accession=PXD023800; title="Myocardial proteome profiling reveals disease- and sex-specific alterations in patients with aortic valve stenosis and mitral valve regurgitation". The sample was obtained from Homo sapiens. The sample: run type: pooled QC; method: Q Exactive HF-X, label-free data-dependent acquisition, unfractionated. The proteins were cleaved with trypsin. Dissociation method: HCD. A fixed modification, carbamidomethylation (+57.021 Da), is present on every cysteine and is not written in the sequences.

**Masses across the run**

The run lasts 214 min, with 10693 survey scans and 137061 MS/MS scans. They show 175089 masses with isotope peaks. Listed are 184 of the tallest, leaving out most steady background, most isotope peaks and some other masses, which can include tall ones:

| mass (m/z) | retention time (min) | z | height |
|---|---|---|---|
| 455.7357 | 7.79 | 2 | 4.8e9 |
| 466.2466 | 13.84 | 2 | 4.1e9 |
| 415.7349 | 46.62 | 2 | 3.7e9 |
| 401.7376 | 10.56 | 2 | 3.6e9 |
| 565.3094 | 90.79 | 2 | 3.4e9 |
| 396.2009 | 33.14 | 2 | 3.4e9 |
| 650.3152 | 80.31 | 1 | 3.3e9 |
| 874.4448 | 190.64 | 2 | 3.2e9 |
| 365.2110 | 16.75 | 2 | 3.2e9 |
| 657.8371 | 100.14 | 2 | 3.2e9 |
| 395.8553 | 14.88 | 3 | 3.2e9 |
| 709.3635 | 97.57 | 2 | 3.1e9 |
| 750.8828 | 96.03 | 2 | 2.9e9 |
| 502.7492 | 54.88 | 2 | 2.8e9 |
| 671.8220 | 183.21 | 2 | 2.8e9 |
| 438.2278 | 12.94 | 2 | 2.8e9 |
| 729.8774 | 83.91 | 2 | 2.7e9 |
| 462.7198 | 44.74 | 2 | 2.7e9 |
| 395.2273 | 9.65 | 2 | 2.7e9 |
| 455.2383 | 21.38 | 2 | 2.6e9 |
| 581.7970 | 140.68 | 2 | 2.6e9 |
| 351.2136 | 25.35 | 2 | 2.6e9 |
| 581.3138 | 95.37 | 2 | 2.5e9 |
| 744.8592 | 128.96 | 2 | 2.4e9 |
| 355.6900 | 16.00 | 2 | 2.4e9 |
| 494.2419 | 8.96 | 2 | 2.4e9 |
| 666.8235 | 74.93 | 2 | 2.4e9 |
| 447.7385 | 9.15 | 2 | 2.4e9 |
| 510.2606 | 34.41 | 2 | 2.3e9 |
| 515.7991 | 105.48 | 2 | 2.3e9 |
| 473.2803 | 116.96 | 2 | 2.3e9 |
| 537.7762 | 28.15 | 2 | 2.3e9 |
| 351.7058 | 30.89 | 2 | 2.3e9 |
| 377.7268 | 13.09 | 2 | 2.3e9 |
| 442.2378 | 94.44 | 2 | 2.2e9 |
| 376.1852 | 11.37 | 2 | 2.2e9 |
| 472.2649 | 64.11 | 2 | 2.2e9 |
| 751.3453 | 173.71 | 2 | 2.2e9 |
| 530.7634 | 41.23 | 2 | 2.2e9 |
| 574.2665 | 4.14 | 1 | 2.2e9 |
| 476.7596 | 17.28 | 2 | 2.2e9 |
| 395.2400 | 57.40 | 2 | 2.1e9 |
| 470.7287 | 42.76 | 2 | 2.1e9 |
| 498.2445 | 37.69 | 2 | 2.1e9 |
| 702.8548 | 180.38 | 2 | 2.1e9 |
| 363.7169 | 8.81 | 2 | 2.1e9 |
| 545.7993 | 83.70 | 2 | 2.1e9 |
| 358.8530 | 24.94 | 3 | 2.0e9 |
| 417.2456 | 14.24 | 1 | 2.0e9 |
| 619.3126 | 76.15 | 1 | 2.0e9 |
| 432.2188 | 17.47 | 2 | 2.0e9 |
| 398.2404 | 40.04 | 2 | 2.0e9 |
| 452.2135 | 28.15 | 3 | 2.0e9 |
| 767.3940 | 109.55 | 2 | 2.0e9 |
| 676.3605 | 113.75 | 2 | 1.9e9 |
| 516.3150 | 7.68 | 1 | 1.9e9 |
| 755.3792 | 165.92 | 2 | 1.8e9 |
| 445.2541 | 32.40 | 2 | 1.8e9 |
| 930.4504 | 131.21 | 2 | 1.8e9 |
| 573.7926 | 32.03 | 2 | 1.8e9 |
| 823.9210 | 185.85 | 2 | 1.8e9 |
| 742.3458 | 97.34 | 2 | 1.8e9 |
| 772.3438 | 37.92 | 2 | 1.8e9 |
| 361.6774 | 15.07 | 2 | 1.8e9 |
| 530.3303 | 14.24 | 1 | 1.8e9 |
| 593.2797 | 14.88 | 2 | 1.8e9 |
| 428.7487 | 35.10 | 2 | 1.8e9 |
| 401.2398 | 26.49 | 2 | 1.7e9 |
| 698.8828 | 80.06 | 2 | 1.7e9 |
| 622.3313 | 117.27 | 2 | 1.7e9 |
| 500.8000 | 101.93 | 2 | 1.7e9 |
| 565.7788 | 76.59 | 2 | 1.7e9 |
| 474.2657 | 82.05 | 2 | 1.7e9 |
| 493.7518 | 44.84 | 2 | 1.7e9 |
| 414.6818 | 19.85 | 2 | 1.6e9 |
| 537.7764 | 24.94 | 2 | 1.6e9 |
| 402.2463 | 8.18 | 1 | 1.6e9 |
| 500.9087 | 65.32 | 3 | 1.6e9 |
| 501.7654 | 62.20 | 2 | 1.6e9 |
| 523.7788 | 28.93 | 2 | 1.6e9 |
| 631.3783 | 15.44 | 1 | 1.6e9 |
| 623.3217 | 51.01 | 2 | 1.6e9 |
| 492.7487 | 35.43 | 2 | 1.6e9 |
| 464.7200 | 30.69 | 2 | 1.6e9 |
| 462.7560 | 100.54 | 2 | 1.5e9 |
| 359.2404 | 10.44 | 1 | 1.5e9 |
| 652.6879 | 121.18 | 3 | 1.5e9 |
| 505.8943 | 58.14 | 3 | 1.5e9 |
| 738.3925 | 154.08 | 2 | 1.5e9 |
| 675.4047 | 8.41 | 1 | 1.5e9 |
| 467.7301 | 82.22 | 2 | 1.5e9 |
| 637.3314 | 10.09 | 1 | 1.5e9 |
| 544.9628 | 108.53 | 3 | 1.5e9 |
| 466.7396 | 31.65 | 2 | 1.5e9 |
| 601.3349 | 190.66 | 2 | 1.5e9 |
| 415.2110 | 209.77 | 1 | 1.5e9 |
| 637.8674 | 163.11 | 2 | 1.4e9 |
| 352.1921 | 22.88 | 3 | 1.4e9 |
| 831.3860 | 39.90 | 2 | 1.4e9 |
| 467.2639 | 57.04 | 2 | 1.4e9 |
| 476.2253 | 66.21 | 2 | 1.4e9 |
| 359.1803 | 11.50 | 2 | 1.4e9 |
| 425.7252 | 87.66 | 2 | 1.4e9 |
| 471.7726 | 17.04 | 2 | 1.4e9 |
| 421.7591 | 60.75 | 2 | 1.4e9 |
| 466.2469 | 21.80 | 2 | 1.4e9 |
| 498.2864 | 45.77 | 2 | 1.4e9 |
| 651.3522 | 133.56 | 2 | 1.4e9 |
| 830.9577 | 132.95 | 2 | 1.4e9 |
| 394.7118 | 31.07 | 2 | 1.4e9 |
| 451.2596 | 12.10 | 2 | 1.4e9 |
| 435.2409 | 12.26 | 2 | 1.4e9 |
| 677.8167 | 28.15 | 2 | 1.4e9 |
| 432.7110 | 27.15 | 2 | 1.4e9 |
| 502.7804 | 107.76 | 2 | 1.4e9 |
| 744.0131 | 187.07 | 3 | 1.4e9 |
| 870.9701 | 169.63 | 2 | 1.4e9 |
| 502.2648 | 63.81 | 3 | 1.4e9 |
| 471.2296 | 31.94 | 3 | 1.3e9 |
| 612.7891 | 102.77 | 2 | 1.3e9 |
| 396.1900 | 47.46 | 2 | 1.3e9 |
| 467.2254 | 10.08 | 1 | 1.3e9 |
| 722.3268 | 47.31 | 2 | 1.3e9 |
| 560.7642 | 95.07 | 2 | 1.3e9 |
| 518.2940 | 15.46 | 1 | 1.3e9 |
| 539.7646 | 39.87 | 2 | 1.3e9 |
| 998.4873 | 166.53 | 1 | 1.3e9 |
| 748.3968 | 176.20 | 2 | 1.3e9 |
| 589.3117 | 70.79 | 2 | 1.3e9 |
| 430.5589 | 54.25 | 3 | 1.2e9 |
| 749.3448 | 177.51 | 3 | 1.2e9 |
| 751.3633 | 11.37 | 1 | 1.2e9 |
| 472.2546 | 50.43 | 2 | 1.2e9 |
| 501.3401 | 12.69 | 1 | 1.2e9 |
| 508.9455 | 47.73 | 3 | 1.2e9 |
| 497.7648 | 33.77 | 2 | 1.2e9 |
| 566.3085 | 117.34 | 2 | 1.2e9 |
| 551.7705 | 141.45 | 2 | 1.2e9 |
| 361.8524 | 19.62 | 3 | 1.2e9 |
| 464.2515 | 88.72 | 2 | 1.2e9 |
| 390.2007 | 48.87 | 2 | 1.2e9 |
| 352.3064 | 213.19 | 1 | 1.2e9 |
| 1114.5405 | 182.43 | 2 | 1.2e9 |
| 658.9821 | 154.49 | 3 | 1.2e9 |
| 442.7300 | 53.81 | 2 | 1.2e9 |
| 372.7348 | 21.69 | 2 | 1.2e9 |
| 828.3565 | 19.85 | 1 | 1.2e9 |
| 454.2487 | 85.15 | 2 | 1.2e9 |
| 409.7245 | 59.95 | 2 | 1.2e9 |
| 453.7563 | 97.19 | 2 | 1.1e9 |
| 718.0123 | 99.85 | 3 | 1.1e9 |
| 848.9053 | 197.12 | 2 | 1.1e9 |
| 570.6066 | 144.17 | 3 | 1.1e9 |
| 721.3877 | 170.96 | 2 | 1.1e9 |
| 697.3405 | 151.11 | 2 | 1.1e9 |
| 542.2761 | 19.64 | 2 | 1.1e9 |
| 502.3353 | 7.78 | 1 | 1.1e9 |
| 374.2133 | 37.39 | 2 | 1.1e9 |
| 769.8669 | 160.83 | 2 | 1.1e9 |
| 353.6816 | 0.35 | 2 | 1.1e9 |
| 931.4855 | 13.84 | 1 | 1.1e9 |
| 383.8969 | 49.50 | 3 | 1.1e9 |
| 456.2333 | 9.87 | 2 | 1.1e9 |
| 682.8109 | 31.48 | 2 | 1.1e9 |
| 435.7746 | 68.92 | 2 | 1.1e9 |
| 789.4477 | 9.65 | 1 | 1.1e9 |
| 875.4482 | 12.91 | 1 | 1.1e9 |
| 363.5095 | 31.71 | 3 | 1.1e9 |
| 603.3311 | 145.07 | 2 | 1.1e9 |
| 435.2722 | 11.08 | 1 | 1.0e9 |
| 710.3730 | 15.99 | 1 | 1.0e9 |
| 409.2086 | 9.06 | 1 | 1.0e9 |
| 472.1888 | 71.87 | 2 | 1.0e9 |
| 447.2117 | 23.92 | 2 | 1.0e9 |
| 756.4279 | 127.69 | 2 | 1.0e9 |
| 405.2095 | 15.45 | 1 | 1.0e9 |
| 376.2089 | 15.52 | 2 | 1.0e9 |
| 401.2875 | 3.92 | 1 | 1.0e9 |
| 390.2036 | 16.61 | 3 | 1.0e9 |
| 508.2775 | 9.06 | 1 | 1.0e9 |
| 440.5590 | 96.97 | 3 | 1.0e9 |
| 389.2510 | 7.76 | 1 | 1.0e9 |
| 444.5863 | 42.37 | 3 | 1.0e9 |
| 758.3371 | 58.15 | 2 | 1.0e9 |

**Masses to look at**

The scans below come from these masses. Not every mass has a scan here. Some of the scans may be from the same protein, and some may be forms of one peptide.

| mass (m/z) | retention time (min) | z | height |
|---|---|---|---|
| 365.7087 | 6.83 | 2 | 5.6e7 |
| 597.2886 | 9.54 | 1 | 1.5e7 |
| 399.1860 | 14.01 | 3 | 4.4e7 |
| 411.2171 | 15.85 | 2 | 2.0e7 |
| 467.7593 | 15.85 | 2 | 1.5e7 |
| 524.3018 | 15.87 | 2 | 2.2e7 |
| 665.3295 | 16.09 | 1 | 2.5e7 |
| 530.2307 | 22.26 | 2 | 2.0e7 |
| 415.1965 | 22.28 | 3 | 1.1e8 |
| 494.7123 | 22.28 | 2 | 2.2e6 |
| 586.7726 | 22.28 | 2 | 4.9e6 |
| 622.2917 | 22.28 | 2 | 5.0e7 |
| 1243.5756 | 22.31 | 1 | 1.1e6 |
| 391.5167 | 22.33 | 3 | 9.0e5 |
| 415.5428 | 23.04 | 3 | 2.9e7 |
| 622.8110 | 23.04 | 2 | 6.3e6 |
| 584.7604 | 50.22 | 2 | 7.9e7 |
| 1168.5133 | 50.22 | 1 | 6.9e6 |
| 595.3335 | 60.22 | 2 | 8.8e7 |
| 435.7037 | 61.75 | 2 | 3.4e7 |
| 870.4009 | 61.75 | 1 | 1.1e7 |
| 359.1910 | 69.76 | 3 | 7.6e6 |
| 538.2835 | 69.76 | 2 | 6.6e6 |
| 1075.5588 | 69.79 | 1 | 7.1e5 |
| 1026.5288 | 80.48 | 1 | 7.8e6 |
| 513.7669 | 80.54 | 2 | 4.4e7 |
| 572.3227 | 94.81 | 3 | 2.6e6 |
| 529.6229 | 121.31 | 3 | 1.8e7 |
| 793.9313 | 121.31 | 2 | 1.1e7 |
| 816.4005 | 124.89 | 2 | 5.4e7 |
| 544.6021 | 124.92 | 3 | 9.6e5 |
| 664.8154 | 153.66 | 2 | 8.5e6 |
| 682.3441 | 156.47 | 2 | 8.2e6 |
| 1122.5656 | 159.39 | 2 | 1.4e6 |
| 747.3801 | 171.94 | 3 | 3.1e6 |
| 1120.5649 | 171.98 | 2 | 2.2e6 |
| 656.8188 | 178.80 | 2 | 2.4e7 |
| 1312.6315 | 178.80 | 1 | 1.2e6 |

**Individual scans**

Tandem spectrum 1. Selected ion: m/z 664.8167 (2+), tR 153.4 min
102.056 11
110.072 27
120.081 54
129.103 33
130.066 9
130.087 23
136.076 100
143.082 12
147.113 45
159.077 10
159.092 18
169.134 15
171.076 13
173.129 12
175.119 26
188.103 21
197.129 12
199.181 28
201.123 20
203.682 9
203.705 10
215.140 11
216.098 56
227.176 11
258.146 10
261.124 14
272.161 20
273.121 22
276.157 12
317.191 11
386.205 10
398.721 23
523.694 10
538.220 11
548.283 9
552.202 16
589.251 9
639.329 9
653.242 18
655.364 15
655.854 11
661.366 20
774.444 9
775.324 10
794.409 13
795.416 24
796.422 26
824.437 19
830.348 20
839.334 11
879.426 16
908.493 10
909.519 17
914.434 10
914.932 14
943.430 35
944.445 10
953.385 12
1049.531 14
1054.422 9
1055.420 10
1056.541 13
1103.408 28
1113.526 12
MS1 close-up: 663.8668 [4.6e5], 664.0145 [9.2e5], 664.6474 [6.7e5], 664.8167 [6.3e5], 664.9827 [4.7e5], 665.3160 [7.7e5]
Suggested sequence: NTGIIEM[Oxidation]FMEK [leaning]; else NTGIIEMFM[Oxidation]EK [doubtful]
Localization is not certain.
Identified fragments (first sequence): imm E (102.056) | imm F (120.081) | y1-H2O (129.103) | y1-NH3 (130.087) | y1 (147.113) | a2 (188.103) | b2 (216.098) | y2-H2O (258.146) | int(TGI) (272.161) | b3 (273.121) | y2 (276.157) | b4 (386.205) | y6 (830.348) | y7-CH4SO (879.426) | y7 (943.430) | y9-CH4SO (1049.531) | y9 (1113.526)

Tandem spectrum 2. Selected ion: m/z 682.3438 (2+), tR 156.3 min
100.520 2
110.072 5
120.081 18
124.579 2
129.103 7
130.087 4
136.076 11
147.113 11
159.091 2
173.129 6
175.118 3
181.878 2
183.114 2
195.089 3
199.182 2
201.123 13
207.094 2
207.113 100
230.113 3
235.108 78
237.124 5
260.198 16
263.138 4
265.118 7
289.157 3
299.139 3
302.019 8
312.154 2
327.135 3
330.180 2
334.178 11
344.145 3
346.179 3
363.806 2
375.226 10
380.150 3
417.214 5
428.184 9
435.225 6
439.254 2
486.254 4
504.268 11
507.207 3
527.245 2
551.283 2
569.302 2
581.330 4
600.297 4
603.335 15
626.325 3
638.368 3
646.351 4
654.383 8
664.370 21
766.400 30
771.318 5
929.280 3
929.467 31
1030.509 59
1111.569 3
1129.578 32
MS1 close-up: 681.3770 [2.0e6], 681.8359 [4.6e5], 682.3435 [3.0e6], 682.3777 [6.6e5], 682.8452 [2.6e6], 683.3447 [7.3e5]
Suggested sequence: SFVTYYVEDLK [confident]
Identified fragments: imm F (120.081) | y1-H2O (129.103) | y1-NH3 (130.087) | imm Y (136.076) | y1 (147.113) | int(VT-CO) (173.129) | int(VT-H2O) (183.114) | int(VT) (201.123) | a2 (207.113) | b2 (235.108) | int(TY-CO) (237.124) | y2 (260.198) | int(YV) (263.138) | int(TY) (265.118) | int(YY-CO) (299.139) | int(YY) (327.135) | b3 (334.178) | int(VED) (344.145) | y3 (375.226) | b4-H2O (417.214) | int(TYY) (428.184) | b4 (435.225) | y4-H2O (486.254) | y4 (504.268) | int(YVED) (507.207) | y5 (603.335) | y6 (766.400) | y7 (929.467) | y8 (1030.509) | y9-H2O (1111.569) | y9 (1129.578)

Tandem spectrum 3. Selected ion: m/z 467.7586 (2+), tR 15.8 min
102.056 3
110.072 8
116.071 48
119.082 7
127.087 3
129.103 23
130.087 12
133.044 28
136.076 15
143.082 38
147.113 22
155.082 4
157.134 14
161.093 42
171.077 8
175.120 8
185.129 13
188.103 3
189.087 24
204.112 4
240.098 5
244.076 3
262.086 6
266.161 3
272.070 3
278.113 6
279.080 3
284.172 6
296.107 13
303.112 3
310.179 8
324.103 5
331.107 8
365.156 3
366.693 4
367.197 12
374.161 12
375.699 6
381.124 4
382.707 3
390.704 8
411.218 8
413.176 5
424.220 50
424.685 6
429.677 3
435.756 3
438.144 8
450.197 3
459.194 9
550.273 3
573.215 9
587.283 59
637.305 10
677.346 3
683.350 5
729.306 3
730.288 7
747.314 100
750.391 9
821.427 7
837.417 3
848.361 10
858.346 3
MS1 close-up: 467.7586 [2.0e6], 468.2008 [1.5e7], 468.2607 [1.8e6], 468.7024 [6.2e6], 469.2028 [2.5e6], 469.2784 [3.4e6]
Suggested sequence: LALSHEHK [confident]
Identified fragments: imm E (102.056) | imm H (110.072) | y1-H2O (129.103) | y1-NH3 (130.087) | y1 (147.113) | a2 (157.134) | b2 (185.129) | y2-H2O (266.161) | y2 (284.172) | y6-H2O^2 (366.693) | y6^2 (375.699) | y7^2 (411.218) | y4 (550.273) | y5 (637.305) | y6 (750.391) | y7 (821.427)

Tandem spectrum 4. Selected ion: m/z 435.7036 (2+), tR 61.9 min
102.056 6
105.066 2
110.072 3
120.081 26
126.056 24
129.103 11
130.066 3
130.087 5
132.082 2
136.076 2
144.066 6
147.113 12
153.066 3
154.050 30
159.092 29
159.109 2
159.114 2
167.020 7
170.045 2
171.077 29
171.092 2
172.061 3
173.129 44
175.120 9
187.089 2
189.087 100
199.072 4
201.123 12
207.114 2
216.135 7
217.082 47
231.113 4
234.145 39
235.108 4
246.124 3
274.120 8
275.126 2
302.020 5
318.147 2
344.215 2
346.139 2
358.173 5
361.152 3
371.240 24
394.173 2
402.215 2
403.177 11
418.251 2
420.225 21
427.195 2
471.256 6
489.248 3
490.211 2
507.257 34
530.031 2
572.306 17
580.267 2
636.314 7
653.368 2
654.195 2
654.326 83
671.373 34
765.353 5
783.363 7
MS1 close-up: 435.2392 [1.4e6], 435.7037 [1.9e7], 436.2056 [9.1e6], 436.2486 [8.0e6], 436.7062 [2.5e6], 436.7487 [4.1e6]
Suggested sequence: SEFSWSK [confident]
Identified fragments: imm E (102.056) | imm F (120.081) | y1-H2O (129.103) | y1-NH3 (130.087) | y1 (147.113) | imm W (159.092) | a2 (189.087) | b2-H2O (199.072) | int(FS-CO) (207.114) | y2-H2O (216.135) | b2 (217.082) | y2 (234.145) | int(FS) (235.108) | int(SW-CO) (246.124) | int(SW) (274.120) | b3-H2O (346.139) | int(SWS) (361.152) | y3-H2O (402.215) | y3 (420.225) | p-NH3^2 (427.195) | y4-H2O (489.248) | y4 (507.257) | y5-H2O (636.314) | y5 (654.326) | y6-H2O (765.353) | y6 (783.363)

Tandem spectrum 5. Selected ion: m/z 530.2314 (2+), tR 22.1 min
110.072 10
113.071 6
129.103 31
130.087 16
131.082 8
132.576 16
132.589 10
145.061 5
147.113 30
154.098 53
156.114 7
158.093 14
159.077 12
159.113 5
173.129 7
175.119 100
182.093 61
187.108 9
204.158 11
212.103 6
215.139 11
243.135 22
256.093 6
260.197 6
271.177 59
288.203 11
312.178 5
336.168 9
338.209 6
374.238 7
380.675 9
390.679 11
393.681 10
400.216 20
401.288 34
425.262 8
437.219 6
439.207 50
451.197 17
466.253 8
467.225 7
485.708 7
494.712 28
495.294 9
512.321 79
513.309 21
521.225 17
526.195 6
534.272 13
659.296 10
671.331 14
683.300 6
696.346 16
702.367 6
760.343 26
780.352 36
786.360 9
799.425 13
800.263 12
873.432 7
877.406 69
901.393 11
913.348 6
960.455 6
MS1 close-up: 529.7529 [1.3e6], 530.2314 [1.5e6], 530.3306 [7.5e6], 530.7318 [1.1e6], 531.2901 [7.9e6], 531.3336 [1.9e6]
Suggested sequence: ASDDHCNLK [confident]
Identified fragments: imm H (110.072) | y1-H2O (129.103) | y1-NH3 (130.087) | a2 (131.082) | y1 (147.113) | b2 (159.077) | b3-H2O (256.093) | y2 (260.197) | y5^2 (336.168) | y3 (374.238) | y6^2 (393.681) | y7^2 (451.197) | y8-H2O^2 (485.708) | y8^2 (494.712) | p-H2O^2 (521.225) | b5 (526.195) | y4 (534.272) | y5 (671.331) | y6 (786.360) | b7 (800.263) | y7 (901.393) | b8 (913.348)

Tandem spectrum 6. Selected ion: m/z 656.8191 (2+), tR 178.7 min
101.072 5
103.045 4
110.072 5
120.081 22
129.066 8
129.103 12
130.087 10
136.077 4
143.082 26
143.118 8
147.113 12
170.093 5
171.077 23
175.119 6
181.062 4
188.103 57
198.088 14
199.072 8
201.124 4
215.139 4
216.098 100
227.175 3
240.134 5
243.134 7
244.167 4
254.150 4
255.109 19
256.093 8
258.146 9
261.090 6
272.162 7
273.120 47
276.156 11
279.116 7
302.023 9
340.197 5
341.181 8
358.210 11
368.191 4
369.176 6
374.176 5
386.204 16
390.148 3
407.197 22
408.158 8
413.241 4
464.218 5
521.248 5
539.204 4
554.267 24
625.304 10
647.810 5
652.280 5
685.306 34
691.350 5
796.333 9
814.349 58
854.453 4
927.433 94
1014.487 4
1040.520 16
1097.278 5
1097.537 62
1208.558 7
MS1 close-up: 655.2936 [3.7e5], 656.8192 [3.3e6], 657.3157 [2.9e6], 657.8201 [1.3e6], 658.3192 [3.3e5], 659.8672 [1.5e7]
Suggested sequence: NTGIIEMFMEK [confident]
Identified fragments: imm F (120.081) | y1-H2O (129.103) | y1-NH3 (130.087) | y1 (147.113) | a2 (188.103) | b2-H2O (198.088) | b2-NH3 (199.072) | int(IE-CO) (215.139) | b2 (216.098) | int(II) (227.175) | int(IE) (243.134) | int(TGI-H2O) (254.150) | b3-H2O (255.109) | b3-NH3 (256.093) | y2-H2O (258.146) | int(EM) (261.090) | int(TGI) (272.162) | b3 (273.120) | y2 (276.156) | int(MF) (279.116) | a4 (358.210) | b4-H2O (368.191) | b4-NH3 (369.176) | int(IEM) (374.176) | b4 (386.204) | int(EMF-H2O) (390.148) | y3 (407.197) | int(EMF) (408.158) | int(GIIE) (413.241) | y7^2 (464.218) | int(EMFM) (539.204) | y4 (554.267) | p-H2O^2 (647.810) | y5 (685.306) | y6-H2O (796.333) | y6 (814.349) | y7 (927.433) | y8 (1040.520) | y9 (1097.537)

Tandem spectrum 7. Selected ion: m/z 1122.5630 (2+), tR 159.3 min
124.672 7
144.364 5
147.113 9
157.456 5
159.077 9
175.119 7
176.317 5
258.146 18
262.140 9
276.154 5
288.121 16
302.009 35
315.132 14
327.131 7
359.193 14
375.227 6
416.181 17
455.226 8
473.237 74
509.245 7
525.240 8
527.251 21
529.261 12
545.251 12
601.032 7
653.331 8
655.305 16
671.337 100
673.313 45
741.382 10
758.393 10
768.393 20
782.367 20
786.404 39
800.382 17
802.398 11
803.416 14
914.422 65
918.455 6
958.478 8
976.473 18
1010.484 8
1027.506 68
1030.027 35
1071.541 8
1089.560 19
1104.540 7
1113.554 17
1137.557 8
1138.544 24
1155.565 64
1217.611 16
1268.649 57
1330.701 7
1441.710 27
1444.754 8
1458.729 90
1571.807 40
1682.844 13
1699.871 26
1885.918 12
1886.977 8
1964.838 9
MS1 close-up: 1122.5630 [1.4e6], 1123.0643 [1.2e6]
Suggested sequence: TGVTGEQIW[Trp->Kynurenin]LQINEPTPNDK [fairly confident]
Identified fragments: y1 (147.113) | b2 (159.077) | b3 (258.146) | y2 (262.140) | int(TGE) (288.121) | int(GEQ) (315.132) | int(PND) (327.131) | b4 (359.193) | int(TGEQ) (416.181) | y4-H2O (455.226) | y4 (473.237) | b6-H2O (527.251) | b6 (545.251) | y6-H2O (653.331) | b7-H2O (655.305) | y6 (671.337) | b7 (673.313) | b8-H2O (768.393) | y7-H2O (782.367) | b8 (786.404) | y7 (800.382) | y8 (914.422) | b9 (976.473) | y9-NH3 (1010.484) | y9 (1027.506) | b10-H2O (1071.541) | b10 (1089.560) | p-H2O^2 (1113.554) | y10-H2O (1137.557) | y10-NH3 (1138.544) | y10 (1155.565) | b11 (1217.611) | y11 (1268.649) | b12 (1330.701) | y12-NH3 (1441.710) | b13 (1444.754) | y12 (1458.729) | y13 (1571.807) | y14-NH3 (1682.844) | y14 (1699.871) | y16 (1885.918)

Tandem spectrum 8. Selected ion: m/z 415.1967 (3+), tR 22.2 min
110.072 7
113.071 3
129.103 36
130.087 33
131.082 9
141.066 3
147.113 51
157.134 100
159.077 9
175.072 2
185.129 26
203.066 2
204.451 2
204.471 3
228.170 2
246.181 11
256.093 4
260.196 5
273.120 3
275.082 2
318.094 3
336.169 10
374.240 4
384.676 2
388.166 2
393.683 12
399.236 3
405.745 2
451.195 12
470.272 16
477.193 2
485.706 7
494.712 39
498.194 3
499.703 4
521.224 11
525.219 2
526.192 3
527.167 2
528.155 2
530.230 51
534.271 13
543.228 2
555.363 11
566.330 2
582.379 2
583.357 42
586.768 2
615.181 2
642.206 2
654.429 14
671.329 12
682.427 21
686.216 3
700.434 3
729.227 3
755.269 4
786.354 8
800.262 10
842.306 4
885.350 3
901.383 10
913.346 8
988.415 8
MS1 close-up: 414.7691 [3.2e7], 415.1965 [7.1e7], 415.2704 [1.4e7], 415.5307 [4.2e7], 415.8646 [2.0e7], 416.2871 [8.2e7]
Against scan 5, this peptide measures about 184.12 Da heavier. The two peak together, so the shorter may have broken off the longer in the ion source. Recurring here: scan 5's y4, y5, y5^2, y6, y6^2, y7, y7^2 and y8^2.
Suggested sequence: ALASDDHCNLK [confident]
Identified fragments: imm H (110.072) | y1-H2O (129.103) | y1-NH3 (130.087) | int(AS-CO) (131.082) | int(AS-H2O) (141.066) | y1 (147.113) | a2 (157.134) | int(AS) (159.077) | int(SD-CO) (175.072) | b2 (185.129) | int(SD) (203.066) | a3 (228.170) | y2 (260.196) | int(CN) (275.082) | int(SDD) (318.094) | y5^2 (336.169) | y3 (374.240) | y6-H2O^2 (384.676) | int(CNL) (388.166) | y6^2 (393.683) | y7^2 (451.195) | y8-H2O^2 (485.706) | y8^2 (494.712) | y9-H2O^2 (521.224) | int(DHCN) (527.167) | y9^2 (530.230) | y4 (534.271) | y10^2 (586.768) | y5 (671.329) | y6 (786.354) | y7 (901.383) | y8 (988.415)

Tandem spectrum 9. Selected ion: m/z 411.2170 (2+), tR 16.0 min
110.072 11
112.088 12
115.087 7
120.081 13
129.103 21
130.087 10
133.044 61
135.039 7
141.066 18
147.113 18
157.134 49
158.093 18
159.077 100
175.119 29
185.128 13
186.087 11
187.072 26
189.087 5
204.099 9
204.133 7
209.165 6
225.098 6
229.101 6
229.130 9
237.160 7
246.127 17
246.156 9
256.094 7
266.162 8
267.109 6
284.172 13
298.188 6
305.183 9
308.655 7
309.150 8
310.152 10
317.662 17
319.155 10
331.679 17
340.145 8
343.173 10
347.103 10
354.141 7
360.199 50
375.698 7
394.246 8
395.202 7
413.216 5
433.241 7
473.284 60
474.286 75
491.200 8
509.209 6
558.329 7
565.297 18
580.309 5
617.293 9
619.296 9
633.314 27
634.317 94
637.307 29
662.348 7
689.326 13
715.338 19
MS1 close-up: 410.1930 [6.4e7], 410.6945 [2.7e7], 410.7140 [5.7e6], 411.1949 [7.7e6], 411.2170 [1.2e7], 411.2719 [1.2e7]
Against scan 3, the neutral mass is about 113.08 Da lighter. The two peak together, so the shorter may have broken off the longer in the ion source. Shared peaks include that scan's y1, y2, y5 and y6^2.
Suggested sequence: ALSHEHK [leaning]
Identified fragments: imm H (110.072) | y1-H2O (129.103) | y1-NH3 (130.087) | y1 (147.113) | a2 (157.134) | b2 (185.128) | y2-H2O (266.162) | y2 (284.172) | y5-H2O^2 (310.152) | y5^2 (319.155) | y6^2 (375.698) | y3-H2O (395.202) | y3 (413.216) | y5-H2O (619.296) | y5 (637.307)

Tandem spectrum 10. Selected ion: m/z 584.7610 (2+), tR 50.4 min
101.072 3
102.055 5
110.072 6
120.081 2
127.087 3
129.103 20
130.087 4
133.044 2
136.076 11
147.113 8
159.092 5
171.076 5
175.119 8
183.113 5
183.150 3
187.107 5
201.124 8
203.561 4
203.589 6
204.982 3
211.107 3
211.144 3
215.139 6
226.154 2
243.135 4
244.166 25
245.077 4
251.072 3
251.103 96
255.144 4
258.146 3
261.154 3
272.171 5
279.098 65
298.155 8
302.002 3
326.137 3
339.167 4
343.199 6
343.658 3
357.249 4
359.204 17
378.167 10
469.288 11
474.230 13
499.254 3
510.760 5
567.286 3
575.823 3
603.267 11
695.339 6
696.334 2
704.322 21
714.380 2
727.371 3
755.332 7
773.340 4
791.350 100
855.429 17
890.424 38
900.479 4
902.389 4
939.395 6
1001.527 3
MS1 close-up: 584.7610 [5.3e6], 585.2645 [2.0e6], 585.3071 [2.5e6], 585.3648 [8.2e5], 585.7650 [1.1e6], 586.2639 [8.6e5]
Suggested sequence: DYVSTEDSPR [confident]
Identified fragments: imm E (102.055) | imm Y (136.076) | y1 (175.119) | int(VS) (187.107) | int(ED) (245.077) | a2 (251.103) | y2-NH3 (255.144) | y2 (272.171) | b2 (279.098) | y6-H2O^2 (343.658) | y3 (359.204) | b3 (378.167) | y4 (474.230) | y5 (603.267) | y6 (704.322) | y7-H2O (773.340) | y7 (791.350) | y8 (890.424)

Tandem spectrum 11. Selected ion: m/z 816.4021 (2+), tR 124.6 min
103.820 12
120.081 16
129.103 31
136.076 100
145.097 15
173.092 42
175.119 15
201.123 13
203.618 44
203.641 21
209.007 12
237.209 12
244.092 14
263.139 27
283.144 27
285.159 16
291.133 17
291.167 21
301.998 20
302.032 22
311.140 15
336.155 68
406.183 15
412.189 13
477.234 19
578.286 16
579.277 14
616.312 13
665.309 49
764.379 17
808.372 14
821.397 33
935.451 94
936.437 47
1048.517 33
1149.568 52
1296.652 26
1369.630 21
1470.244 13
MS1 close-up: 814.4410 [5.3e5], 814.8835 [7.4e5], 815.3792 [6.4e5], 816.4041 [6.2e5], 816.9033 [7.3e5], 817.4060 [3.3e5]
Suggested sequence: TAYFTINGVSTADSGK [confident]
Identified fragments: imm F (120.081) | y1-H2O (129.103) | imm Y (136.076) | a2 (145.097) | b2 (173.092) | int(YF-CO) (283.144) | y3 (291.167) | int(YF) (311.140) | b3 (336.155) | int(YFT) (412.189) | y5 (477.234) | y6 (578.286) | y7 (665.309) | y8 (764.379) | y9 (821.397) | y10 (935.451) | y11 (1048.517) | y12 (1149.568) | y13 (1296.652)

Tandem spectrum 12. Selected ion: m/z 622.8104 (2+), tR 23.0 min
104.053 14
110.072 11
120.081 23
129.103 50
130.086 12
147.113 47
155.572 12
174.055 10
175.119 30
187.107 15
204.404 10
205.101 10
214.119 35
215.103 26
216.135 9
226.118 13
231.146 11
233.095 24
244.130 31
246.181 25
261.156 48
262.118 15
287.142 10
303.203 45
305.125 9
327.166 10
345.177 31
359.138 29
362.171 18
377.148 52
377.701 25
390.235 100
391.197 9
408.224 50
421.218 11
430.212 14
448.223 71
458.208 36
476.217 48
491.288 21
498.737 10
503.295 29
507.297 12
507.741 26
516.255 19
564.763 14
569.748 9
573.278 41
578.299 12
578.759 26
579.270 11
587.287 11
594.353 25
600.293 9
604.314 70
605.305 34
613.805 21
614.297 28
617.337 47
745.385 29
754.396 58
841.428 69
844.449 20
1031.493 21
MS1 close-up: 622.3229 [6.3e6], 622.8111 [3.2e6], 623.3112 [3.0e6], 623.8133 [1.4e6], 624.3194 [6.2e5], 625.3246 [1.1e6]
Suggested sequence: VNW[Trp->Kynurenin]SHNGSAIR [fairly confident]
Identified fragments: imm H (110.072) | y1 (175.119) | b2 (214.119) | y7^2 (377.701) | y8^2 (421.218) | y5 (503.295) | y9-NH3^2 (507.741) | y9^2 (516.255) | y10-NH3^2 (564.763) | y10^2 (573.278) | p-H2O^2 (613.805) | p-NH3^2 (614.297) | y6 (617.337) | y7 (754.396) | y8 (841.428) | y9 (1031.493)

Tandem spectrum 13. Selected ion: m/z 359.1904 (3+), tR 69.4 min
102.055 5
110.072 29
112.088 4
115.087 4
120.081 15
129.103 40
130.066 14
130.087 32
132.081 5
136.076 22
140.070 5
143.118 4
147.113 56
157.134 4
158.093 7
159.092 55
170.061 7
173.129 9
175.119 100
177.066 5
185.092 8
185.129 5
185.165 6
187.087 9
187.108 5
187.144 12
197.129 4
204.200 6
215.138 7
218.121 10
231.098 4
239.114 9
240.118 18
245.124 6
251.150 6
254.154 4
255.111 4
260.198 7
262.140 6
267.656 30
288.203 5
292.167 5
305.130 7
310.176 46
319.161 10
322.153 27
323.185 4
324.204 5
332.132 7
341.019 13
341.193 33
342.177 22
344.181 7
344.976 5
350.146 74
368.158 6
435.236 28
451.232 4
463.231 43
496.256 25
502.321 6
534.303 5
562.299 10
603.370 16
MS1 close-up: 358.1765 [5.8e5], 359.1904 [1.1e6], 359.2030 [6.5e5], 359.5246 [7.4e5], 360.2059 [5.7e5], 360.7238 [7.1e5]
Suggested sequence: ETHIVWYK [confident]
Identified fragments: a1 (102.055) | imm H (110.072) | y1-H2O (129.103) | y1-NH3 (130.087) | imm Y (136.076) | y1 (147.113) | imm W (159.092) | b2 (231.098) | int(TH) (239.114) | y3-NH3^2 (240.118) | int(HI) (251.150) | y2-H2O (292.167) | y2 (310.176) | b3-H2O (350.146) | b3 (368.158) | b4-H2O (463.231) | y3 (496.256) | b5-H2O (562.299)

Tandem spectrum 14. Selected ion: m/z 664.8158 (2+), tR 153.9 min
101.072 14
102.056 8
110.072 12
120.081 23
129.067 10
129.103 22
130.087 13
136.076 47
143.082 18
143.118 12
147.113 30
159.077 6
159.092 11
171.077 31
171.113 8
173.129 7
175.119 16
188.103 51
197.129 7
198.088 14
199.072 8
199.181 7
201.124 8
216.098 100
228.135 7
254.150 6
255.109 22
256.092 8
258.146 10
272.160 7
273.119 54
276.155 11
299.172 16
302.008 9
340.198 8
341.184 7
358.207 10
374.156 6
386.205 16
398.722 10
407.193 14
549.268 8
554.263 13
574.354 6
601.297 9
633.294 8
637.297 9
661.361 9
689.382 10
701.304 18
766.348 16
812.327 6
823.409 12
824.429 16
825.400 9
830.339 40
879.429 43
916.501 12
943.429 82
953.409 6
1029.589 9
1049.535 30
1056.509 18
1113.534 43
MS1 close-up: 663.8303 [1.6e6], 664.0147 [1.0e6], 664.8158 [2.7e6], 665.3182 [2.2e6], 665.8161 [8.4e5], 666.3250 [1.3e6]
Against scan 6, this peptide measures about 15.99 Da heavier. Recurring here: that scan's b2, b3, b4, y1, y2, y3 and y4. Shifted by that mass: that scan's y5 to 701.304, y6 to 830.339, y7 to 943.429, y8 to 1056.509, y9 to 1113.534.
Suggested sequence: NTGIIEM[Oxidation]FMEK [confident]
Identified fragments: imm E (102.056) | imm F (120.081) | y1-H2O (129.103) | y1-NH3 (130.087) | int(GI-CO) (143.118) | y1 (147.113) | int(TG) (159.077) | int(GI) (171.113) | a2 (188.103) | b2-H2O (198.088) | b2-NH3 (199.072) | b2 (216.098) | int(TGI-H2O) (254.150) | b3-H2O (255.109) | b3-NH3 (256.092) | y2-H2O (258.146) | int(TGI) (272.160) | b3 (273.119) | y2 (276.155) | a4 (358.207) | b4 (386.205) | y3 (407.193) | y4 (554.263) | y5 (701.304) | y6-CH4SO (766.348) | y6-H2O (812.327) | y6 (830.339) | y7-CH4SO (879.429) | y7 (943.429) | y9-CH4SO (1049.535) | y8 (1056.509) | y9 (1113.534)

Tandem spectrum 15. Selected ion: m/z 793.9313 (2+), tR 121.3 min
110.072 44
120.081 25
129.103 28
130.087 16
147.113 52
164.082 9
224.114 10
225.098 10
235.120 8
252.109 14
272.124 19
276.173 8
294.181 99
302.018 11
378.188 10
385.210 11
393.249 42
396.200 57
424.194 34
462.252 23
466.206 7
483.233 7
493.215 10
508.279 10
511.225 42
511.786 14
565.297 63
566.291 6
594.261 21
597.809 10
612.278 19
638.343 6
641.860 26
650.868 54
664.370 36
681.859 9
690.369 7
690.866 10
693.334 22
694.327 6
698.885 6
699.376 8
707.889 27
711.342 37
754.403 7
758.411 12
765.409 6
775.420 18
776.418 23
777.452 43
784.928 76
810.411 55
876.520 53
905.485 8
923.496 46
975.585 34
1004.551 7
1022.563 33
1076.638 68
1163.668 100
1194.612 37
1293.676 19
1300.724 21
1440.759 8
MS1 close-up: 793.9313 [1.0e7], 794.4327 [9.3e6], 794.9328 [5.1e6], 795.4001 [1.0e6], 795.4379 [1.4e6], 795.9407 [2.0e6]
Suggested sequence: ATNHSTVVLVGDVFK [confident]
Identified fragments: imm H (110.072) | imm F (120.081) | y1-H2O (129.103) | y1-NH3 (130.087) | y1 (147.113) | int(NH-CO) (224.114) | int(HS) (225.098) | int(NH) (252.109) | int(VGD) (272.124) | y2-H2O (276.173) | y2 (294.181) | int(LVGD) (385.210) | y3 (393.249) | a4 (396.200) | b4 (424.194) | b9^2 (462.252) | a5 (483.233) | b5-H2O (493.215) | y4 (508.279) | b5 (511.225) | b10^2 (511.786) | y5 (565.297) | b6-H2O (594.261) | b12^2 (597.809) | b6 (612.278) | b13-H2O^2 (638.343) | y12-H2O^2 (641.860) | y12^2 (650.868) | y6 (664.370) | b7-H2O (693.334) | y13-H2O^2 (698.885) | y13-NH3^2 (699.376) | y13^2 (707.889) | b7 (711.342) | y14^2 (758.411) | y7 (777.452) | p-H2O^2 (784.928) | b8 (810.411) | y8 (876.520) | b9-H2O (905.485) | b9 (923.496) | y9 (975.585) | b10-H2O (1004.551) | b10 (1022.563) | y10 (1076.638) | y11 (1163.668) | b12 (1194.612) | b13 (1293.676) | y12 (1300.724) | b14 (1440.759)

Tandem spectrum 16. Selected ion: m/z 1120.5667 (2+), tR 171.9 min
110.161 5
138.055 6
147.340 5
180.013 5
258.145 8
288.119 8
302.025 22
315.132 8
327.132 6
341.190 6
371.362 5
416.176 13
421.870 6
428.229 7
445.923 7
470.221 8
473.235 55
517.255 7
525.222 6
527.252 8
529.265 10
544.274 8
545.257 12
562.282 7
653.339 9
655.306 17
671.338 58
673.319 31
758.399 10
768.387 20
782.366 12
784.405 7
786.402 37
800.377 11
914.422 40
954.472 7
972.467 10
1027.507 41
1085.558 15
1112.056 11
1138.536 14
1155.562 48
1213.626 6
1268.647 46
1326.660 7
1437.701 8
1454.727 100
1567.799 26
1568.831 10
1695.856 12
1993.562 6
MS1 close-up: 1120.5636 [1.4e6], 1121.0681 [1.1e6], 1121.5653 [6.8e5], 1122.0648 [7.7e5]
Against scan 7, this peptide measures about 3.99 Da lighter. Shared peaks include that scan's b8, y4, y6, y7, y8, y9, y10 and y11. Moved by the same mass: that scan's b9 to 972.467, b10 to 1085.558, b11 to 1213.626, y12 to 1454.727, y13 to 1567.799.
Suggested sequence: TGVTGEQIWLQINEPTPNDK [confident]
Identified fragments: b3 (258.145) | int(TGE) (288.119) | int(GEQ) (315.132) | int(PND) (327.132) | int(TGEQ) (416.176) | int(QIW) (428.229) | y4 (473.235) | b6-H2O (527.252) | b6 (545.257) | b7-H2O (655.306) | y6 (671.338) | b7 (673.319) | a8 (758.399) | b8-H2O (768.387) | y7-H2O (782.366) | y13^2 (784.405) | b8 (786.402) | y7 (800.377) | y8 (914.422) | b9-H2O (954.472) | b9 (972.467) | y9 (1027.507) | b10 (1085.558) | p-NH3^2 (1112.056) | y10-NH3 (1138.536) | y10 (1155.562) | b11 (1213.626) | y11 (1268.647) | y12-NH3 (1437.701) | y12 (1454.727) | y13 (1567.799) | y14 (1695.856)

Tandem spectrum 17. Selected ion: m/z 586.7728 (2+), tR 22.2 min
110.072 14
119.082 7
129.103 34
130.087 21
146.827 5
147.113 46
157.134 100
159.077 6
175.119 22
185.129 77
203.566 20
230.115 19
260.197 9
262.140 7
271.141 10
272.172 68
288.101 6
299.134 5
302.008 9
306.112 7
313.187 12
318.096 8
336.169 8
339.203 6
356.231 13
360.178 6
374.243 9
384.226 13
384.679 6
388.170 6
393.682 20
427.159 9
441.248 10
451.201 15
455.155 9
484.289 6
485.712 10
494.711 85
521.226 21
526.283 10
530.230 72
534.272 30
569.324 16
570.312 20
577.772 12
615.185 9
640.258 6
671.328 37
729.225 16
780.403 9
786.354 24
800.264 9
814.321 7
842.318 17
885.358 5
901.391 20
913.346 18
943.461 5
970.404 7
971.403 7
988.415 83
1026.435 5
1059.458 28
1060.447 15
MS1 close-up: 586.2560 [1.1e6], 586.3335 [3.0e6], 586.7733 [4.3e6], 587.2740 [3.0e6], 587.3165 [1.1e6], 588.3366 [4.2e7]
Relative to scan 8, this peptide measures about 71.04 Da lighter. The two peak together, so the shorter may have broken off the longer in the ion source. Shared peaks include that scan's y5^2, y6, y6^2, y7, y7^2, y8, y8^2 and y9^2.
Suggested sequence: LASDDHCNLK [confident]
Identified fragments: imm H (110.072) | y1-H2O (129.103) | y1-NH3 (130.087) | y1 (147.113) | a2 (157.134) | int(AS) (159.077) | b2 (185.129) | y2 (260.197) | int(SDD) (318.096) | y5^2 (336.169) | y3-H2O (356.231) | y3 (374.243) | y6-H2O^2 (384.679) | y6^2 (393.682) | y7^2 (451.201) | int(SDDH) (455.155) | y8-H2O^2 (485.712) | y8^2 (494.711) | y9-H2O^2 (521.226) | y9^2 (530.230) | y4 (534.272) | p-H2O^2 (577.772) | y5 (671.328) | y6 (786.354) | a8 (885.358) | y7 (901.391) | b8 (913.346) | y8-H2O (970.404) | y8-NH3 (971.403) | y8 (988.415) | b9 (1026.435) | y9 (1059.458)

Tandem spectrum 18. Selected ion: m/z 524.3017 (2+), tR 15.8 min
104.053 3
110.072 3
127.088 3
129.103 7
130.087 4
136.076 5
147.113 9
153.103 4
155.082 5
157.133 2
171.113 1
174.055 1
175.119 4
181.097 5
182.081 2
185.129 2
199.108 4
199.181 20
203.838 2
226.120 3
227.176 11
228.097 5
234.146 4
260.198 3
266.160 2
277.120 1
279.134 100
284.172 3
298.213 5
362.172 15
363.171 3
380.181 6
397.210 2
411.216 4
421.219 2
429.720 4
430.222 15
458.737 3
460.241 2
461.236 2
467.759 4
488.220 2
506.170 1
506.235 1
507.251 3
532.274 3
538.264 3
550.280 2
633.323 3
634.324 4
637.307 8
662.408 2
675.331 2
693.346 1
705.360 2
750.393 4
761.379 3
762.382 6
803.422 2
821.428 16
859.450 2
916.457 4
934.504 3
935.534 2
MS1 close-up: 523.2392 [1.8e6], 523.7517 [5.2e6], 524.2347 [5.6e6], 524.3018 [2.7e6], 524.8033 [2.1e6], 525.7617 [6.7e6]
Against scan 3, the neutral mass is about 113.09 Da heavier. The two peak together, so the shorter may have broken off the longer in the ion source. The peaks in common include scan 3's y1, y2, y5, y6, y7 and y7^2. Moved by the same mass: scan 3's b2 to 298.213 (b3 here).
Suggested sequence: LLALSHEHK [confident]
Identified fragments: imm H (110.072) | y1-H2O (129.103) | y1-NH3 (130.087) | y1 (147.113) | a2 (199.181) | b2 (227.176) | y2-H2O (266.160) | y2 (284.172) | b3 (298.213) | y7^2 (411.216) | y8^2 (467.759) | y5 (637.307) | y6 (750.393) | y7-H2O (803.422) | y7 (821.428) | y8 (934.504)

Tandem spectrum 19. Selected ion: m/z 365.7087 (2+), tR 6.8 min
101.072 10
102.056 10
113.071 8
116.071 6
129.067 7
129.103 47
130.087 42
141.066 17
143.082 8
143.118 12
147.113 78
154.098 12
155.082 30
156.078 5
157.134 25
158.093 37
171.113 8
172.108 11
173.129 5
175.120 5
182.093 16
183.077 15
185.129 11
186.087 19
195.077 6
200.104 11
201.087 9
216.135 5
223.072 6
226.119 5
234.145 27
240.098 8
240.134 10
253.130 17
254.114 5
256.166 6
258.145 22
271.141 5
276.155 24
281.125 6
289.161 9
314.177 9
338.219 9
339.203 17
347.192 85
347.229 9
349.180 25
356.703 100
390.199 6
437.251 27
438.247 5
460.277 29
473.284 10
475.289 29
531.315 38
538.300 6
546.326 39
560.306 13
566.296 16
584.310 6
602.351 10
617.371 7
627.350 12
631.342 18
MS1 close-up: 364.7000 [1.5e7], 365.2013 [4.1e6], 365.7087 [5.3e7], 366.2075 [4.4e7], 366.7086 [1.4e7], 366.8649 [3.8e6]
Suggested sequence: QAAIAEK [confident]
Identified fragments: a1 (101.072) | imm E (102.056) | y1-H2O (129.103) | y1-NH3 (130.087) | int(AA) (143.082) | y1 (147.113) | int(AI-CO) (157.134) | a2 (172.108) | b2-H2O (182.093) | b2-NH3 (183.077) | int(AI) (185.129) | b2 (200.104) | int(AE) (201.087) | b3-H2O (253.130) | b3-NH3 (254.114) | int(AAI) (256.166) | y2-H2O (258.145) | b3 (271.141) | y2 (276.155) | y3 (347.192) | p-H2O^2 (356.703) | b5-H2O (437.251) | y4 (460.277) | y5 (531.315) | b6-H2O (566.296) | b6 (584.310) | y6 (602.351)

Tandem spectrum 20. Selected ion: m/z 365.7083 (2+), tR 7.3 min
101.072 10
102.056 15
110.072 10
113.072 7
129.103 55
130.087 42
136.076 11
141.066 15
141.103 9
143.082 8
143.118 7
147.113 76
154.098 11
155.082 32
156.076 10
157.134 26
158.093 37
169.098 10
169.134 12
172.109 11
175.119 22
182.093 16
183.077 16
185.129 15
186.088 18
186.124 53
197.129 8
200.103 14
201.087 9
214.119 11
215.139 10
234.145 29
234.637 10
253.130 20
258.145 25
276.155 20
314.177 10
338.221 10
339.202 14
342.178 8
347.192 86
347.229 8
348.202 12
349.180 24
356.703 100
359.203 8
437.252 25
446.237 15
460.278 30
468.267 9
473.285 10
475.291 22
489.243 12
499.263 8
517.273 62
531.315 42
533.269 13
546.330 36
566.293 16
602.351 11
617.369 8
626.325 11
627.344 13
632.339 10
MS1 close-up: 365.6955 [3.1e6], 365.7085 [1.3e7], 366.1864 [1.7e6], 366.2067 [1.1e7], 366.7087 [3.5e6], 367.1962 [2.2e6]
Same precursor as scan 19. Shared peaks include scan 19's b2, y1, y2, y3, y4, y5 and y6.
Suggested sequence: QAAIAEK [confident]
Identified fragments: a1 (101.072) | imm E (102.056) | y1-H2O (129.103) | y1-NH3 (130.087) | int(AA) (143.082) | y1 (147.113) | int(AI-CO) (157.134) | a2 (172.109) | b2-H2O (182.093) | b2-NH3 (183.077) | int(AI) (185.129) | b2 (200.103) | int(AE) (201.087) | b3-H2O (253.130) | y2-H2O (258.145) | y2 (276.155) | y3 (347.192) | p-H2O^2 (356.703) | b5-H2O (437.252) | y4 (460.278) | y5 (531.315) | b6-H2O (566.293) | y6 (602.351)

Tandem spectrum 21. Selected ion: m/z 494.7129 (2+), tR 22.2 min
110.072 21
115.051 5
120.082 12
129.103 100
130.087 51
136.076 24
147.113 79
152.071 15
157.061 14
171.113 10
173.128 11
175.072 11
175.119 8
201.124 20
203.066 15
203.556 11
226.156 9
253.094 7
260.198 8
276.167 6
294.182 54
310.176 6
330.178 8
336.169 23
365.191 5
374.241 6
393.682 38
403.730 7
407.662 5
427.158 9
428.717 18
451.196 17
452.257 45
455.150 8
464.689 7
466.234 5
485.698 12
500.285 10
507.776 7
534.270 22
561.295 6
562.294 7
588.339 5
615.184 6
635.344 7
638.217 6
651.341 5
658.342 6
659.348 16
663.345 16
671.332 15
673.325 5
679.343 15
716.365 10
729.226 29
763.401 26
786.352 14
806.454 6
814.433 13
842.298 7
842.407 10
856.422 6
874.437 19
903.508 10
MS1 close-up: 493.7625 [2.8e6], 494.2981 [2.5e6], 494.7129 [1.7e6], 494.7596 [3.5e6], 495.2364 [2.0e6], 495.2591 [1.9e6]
Against scan 5, the neutral mass is about 71.04 Da lighter. The two peak together, so the shorter may have broken off the longer in the ion source. Shared peaks include that scan's y2, y3, y4, y5, y5^2, y6, y6^2 and y7^2. Moved by the same mass: scan 5's b5 to 455.150 (b4 here), b7 to 729.226 (b6 here).
Suggested sequence: SDDHCNLK [confident]
Identified fragments: imm H (110.072) | y1-H2O (129.103) | y1-NH3 (130.087) | y1 (147.113) | a2 (175.072) | b2 (203.066) | y2 (260.198) | y5^2 (336.169) | y3 (374.241) | y6^2 (393.682) | a4 (427.158) | y7^2 (451.196) | b4 (455.150) | y4 (534.270) | b5 (615.184) | y5 (671.332) | b6 (729.226) | y6 (786.352)

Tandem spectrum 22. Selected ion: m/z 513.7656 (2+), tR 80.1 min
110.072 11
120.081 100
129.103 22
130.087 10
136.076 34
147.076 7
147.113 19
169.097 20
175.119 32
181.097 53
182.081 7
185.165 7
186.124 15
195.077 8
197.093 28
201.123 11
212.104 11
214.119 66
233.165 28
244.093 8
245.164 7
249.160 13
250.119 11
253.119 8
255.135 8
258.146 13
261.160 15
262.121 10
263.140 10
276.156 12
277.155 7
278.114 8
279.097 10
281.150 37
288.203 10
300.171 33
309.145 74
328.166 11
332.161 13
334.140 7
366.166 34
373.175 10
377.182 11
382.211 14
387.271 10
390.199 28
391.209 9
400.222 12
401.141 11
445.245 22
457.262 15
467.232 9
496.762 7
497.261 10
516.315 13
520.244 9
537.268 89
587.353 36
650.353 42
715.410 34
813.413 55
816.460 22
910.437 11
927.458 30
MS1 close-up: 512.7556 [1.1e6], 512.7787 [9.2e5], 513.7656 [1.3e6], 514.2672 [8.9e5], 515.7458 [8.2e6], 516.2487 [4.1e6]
Suggested sequence: VNYIFNEK [confident]
Identified fragments: imm F (120.081) | y1-H2O (129.103) | y1-NH3 (130.087) | imm Y (136.076) | y1 (147.113) | a2 (186.124) | b2-NH3 (197.093) | b2 (214.119) | int(IF-CO) (233.165) | int(NE) (244.093) | int(YI-CO) (249.160) | int(NY-CO) (250.119) | y2-H2O (258.146) | int(IF) (261.160) | int(FN) (262.121) | y2 (276.156) | int(YI) (277.155) | int(NY) (278.114) | y3-NH3 (373.175) | b3 (377.182) | y3 (390.199) | y4-NH3 (520.244) | y4 (537.268) | y5 (650.353) | y6 (813.413) | y7-NH3 (910.437) | y7 (927.458)

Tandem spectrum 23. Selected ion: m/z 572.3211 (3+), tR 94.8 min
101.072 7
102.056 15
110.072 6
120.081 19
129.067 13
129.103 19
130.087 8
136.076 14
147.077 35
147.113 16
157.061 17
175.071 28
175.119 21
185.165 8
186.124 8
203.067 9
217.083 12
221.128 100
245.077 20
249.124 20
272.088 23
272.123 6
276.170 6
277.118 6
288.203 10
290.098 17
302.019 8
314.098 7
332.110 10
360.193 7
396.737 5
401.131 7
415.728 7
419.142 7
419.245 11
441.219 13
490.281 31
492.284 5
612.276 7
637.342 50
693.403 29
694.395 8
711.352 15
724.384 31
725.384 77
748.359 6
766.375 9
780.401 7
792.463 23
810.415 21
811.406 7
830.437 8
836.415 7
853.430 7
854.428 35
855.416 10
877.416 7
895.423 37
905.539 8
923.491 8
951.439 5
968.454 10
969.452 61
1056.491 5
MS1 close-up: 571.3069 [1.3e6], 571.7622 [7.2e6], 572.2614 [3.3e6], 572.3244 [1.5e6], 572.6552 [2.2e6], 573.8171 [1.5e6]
Against scan 15, this peptide measures about 128.09 Da heavier. The peaks in common include that scan's b6, b7, b8, b9 and y1. Shifted by that mass: that scan's y5 to 693.403 (y6 here), y6 to 792.463 (y7 here), y7 to 905.539 (y8 here).
Suggested sequence: ATNHSTVVLVGDVFKK [fairly confident]
Identified fragments: imm H (110.072) | imm F (120.081) | y1-H2O (129.103) | y1-NH3 (130.087) | y1 (147.113) | y7^2 (396.737) | b6 (612.276) | y6 (693.403) | b7 (711.352) | y7 (792.463) | b8 (810.415) | y8 (905.539) | b9 (923.491)

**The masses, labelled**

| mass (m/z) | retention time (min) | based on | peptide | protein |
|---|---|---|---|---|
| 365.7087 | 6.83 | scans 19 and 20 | QAAIAEK | MYOM1 |
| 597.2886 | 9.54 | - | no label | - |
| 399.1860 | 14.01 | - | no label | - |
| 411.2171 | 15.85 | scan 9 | ALSHEHK (uncertain) | MYOM1, if the peptide is right |
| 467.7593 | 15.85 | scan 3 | LALSHEHK | MYOM1 |
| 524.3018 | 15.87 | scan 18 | LLALSHEHK | MYOM1 |
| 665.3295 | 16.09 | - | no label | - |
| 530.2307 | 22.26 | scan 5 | ASDDHCNLK | MYOM1 |
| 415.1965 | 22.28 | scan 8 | ALASDDHCNLK | MYOM1 |
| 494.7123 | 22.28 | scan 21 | SDDHCNLK | MYOM1 |
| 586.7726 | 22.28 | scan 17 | LASDDHCNLK | MYOM1 |
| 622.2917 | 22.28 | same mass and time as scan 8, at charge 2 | ALASDDHCNLK | MYOM1 |
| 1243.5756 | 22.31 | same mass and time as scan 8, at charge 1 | ALASDDHCNLK | MYOM1 |
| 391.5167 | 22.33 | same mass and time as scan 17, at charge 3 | LASDDHCNLK | MYOM1 |
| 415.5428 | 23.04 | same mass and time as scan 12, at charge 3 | VNW[Trp->Kynurenin]SHNGSAIR | MYOM1 |
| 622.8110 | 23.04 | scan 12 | VNW[Trp->Kynurenin]SHNGSAIR | MYOM1 |
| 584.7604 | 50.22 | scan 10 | DYVSTEDSPR | MYOM1 |
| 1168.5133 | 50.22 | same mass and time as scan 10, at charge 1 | DYVSTEDSPR | MYOM1 |
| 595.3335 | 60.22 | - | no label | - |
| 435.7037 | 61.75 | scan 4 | SEFSWSK | MYOM1 |
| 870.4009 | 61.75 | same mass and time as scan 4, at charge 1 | SEFSWSK | MYOM1 |
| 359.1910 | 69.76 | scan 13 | ETHIVWYK | MYOM1 |
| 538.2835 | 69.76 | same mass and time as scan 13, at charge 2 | ETHIVWYK | MYOM1 |
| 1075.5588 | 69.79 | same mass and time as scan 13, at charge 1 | ETHIVWYK | MYOM1 |
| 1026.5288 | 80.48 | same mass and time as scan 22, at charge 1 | VNYIFNEK | MYOM1 |
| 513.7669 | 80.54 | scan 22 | VNYIFNEK | MYOM1 |
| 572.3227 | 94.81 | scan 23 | ATNHSTVVLVGDVFKK | MYOM1 |
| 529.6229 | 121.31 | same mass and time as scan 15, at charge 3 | ATNHSTVVLVGDVFK | MYOM1 |
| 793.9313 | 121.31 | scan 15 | ATNHSTVVLVGDVFK | MYOM1 |
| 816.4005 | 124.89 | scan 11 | TAYFTINGVSTADSGK | MYOM1 |
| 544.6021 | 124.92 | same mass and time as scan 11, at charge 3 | TAYFTINGVSTADSGK | MYOM1 |
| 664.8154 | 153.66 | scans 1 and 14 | NTGIIEM[Oxidation]FMEK | MYOM1 |
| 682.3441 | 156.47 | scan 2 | SFVTYYVEDLK | MYOM1 |
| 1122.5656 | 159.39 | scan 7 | TGVTGEQIW[Trp->Kynurenin]LQINEPTPNDK | MYOM1 |
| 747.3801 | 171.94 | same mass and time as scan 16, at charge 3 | TGVTGEQIWLQINEPTPNDK | MYOM1 |
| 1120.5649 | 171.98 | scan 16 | TGVTGEQIWLQINEPTPNDK | MYOM1 |
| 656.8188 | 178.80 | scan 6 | NTGIIEMFMEK | MYOM1 |
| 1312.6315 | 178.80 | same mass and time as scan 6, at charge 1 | NTGIIEMFMEK | MYOM1 |

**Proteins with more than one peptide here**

- Scans 1, 2, 3, 4, 5, 6, 7, 8, 10, 11, 12, 13, 14, 15, 16, 17, 18, 19, 20, 21, 22 and 23: 18 peptides of Myomesin-1 (MYOM1, P52179). These scans cover residues 1167-1183, 1232-1240, 1275-1282, 1297-1307, 1325-1340, 1386-1393, 1479-1500, 1507-1526, 1563-1569, 1612-1622 and 1628-1643 of its 1685 residues. Scan 9 may belong here too.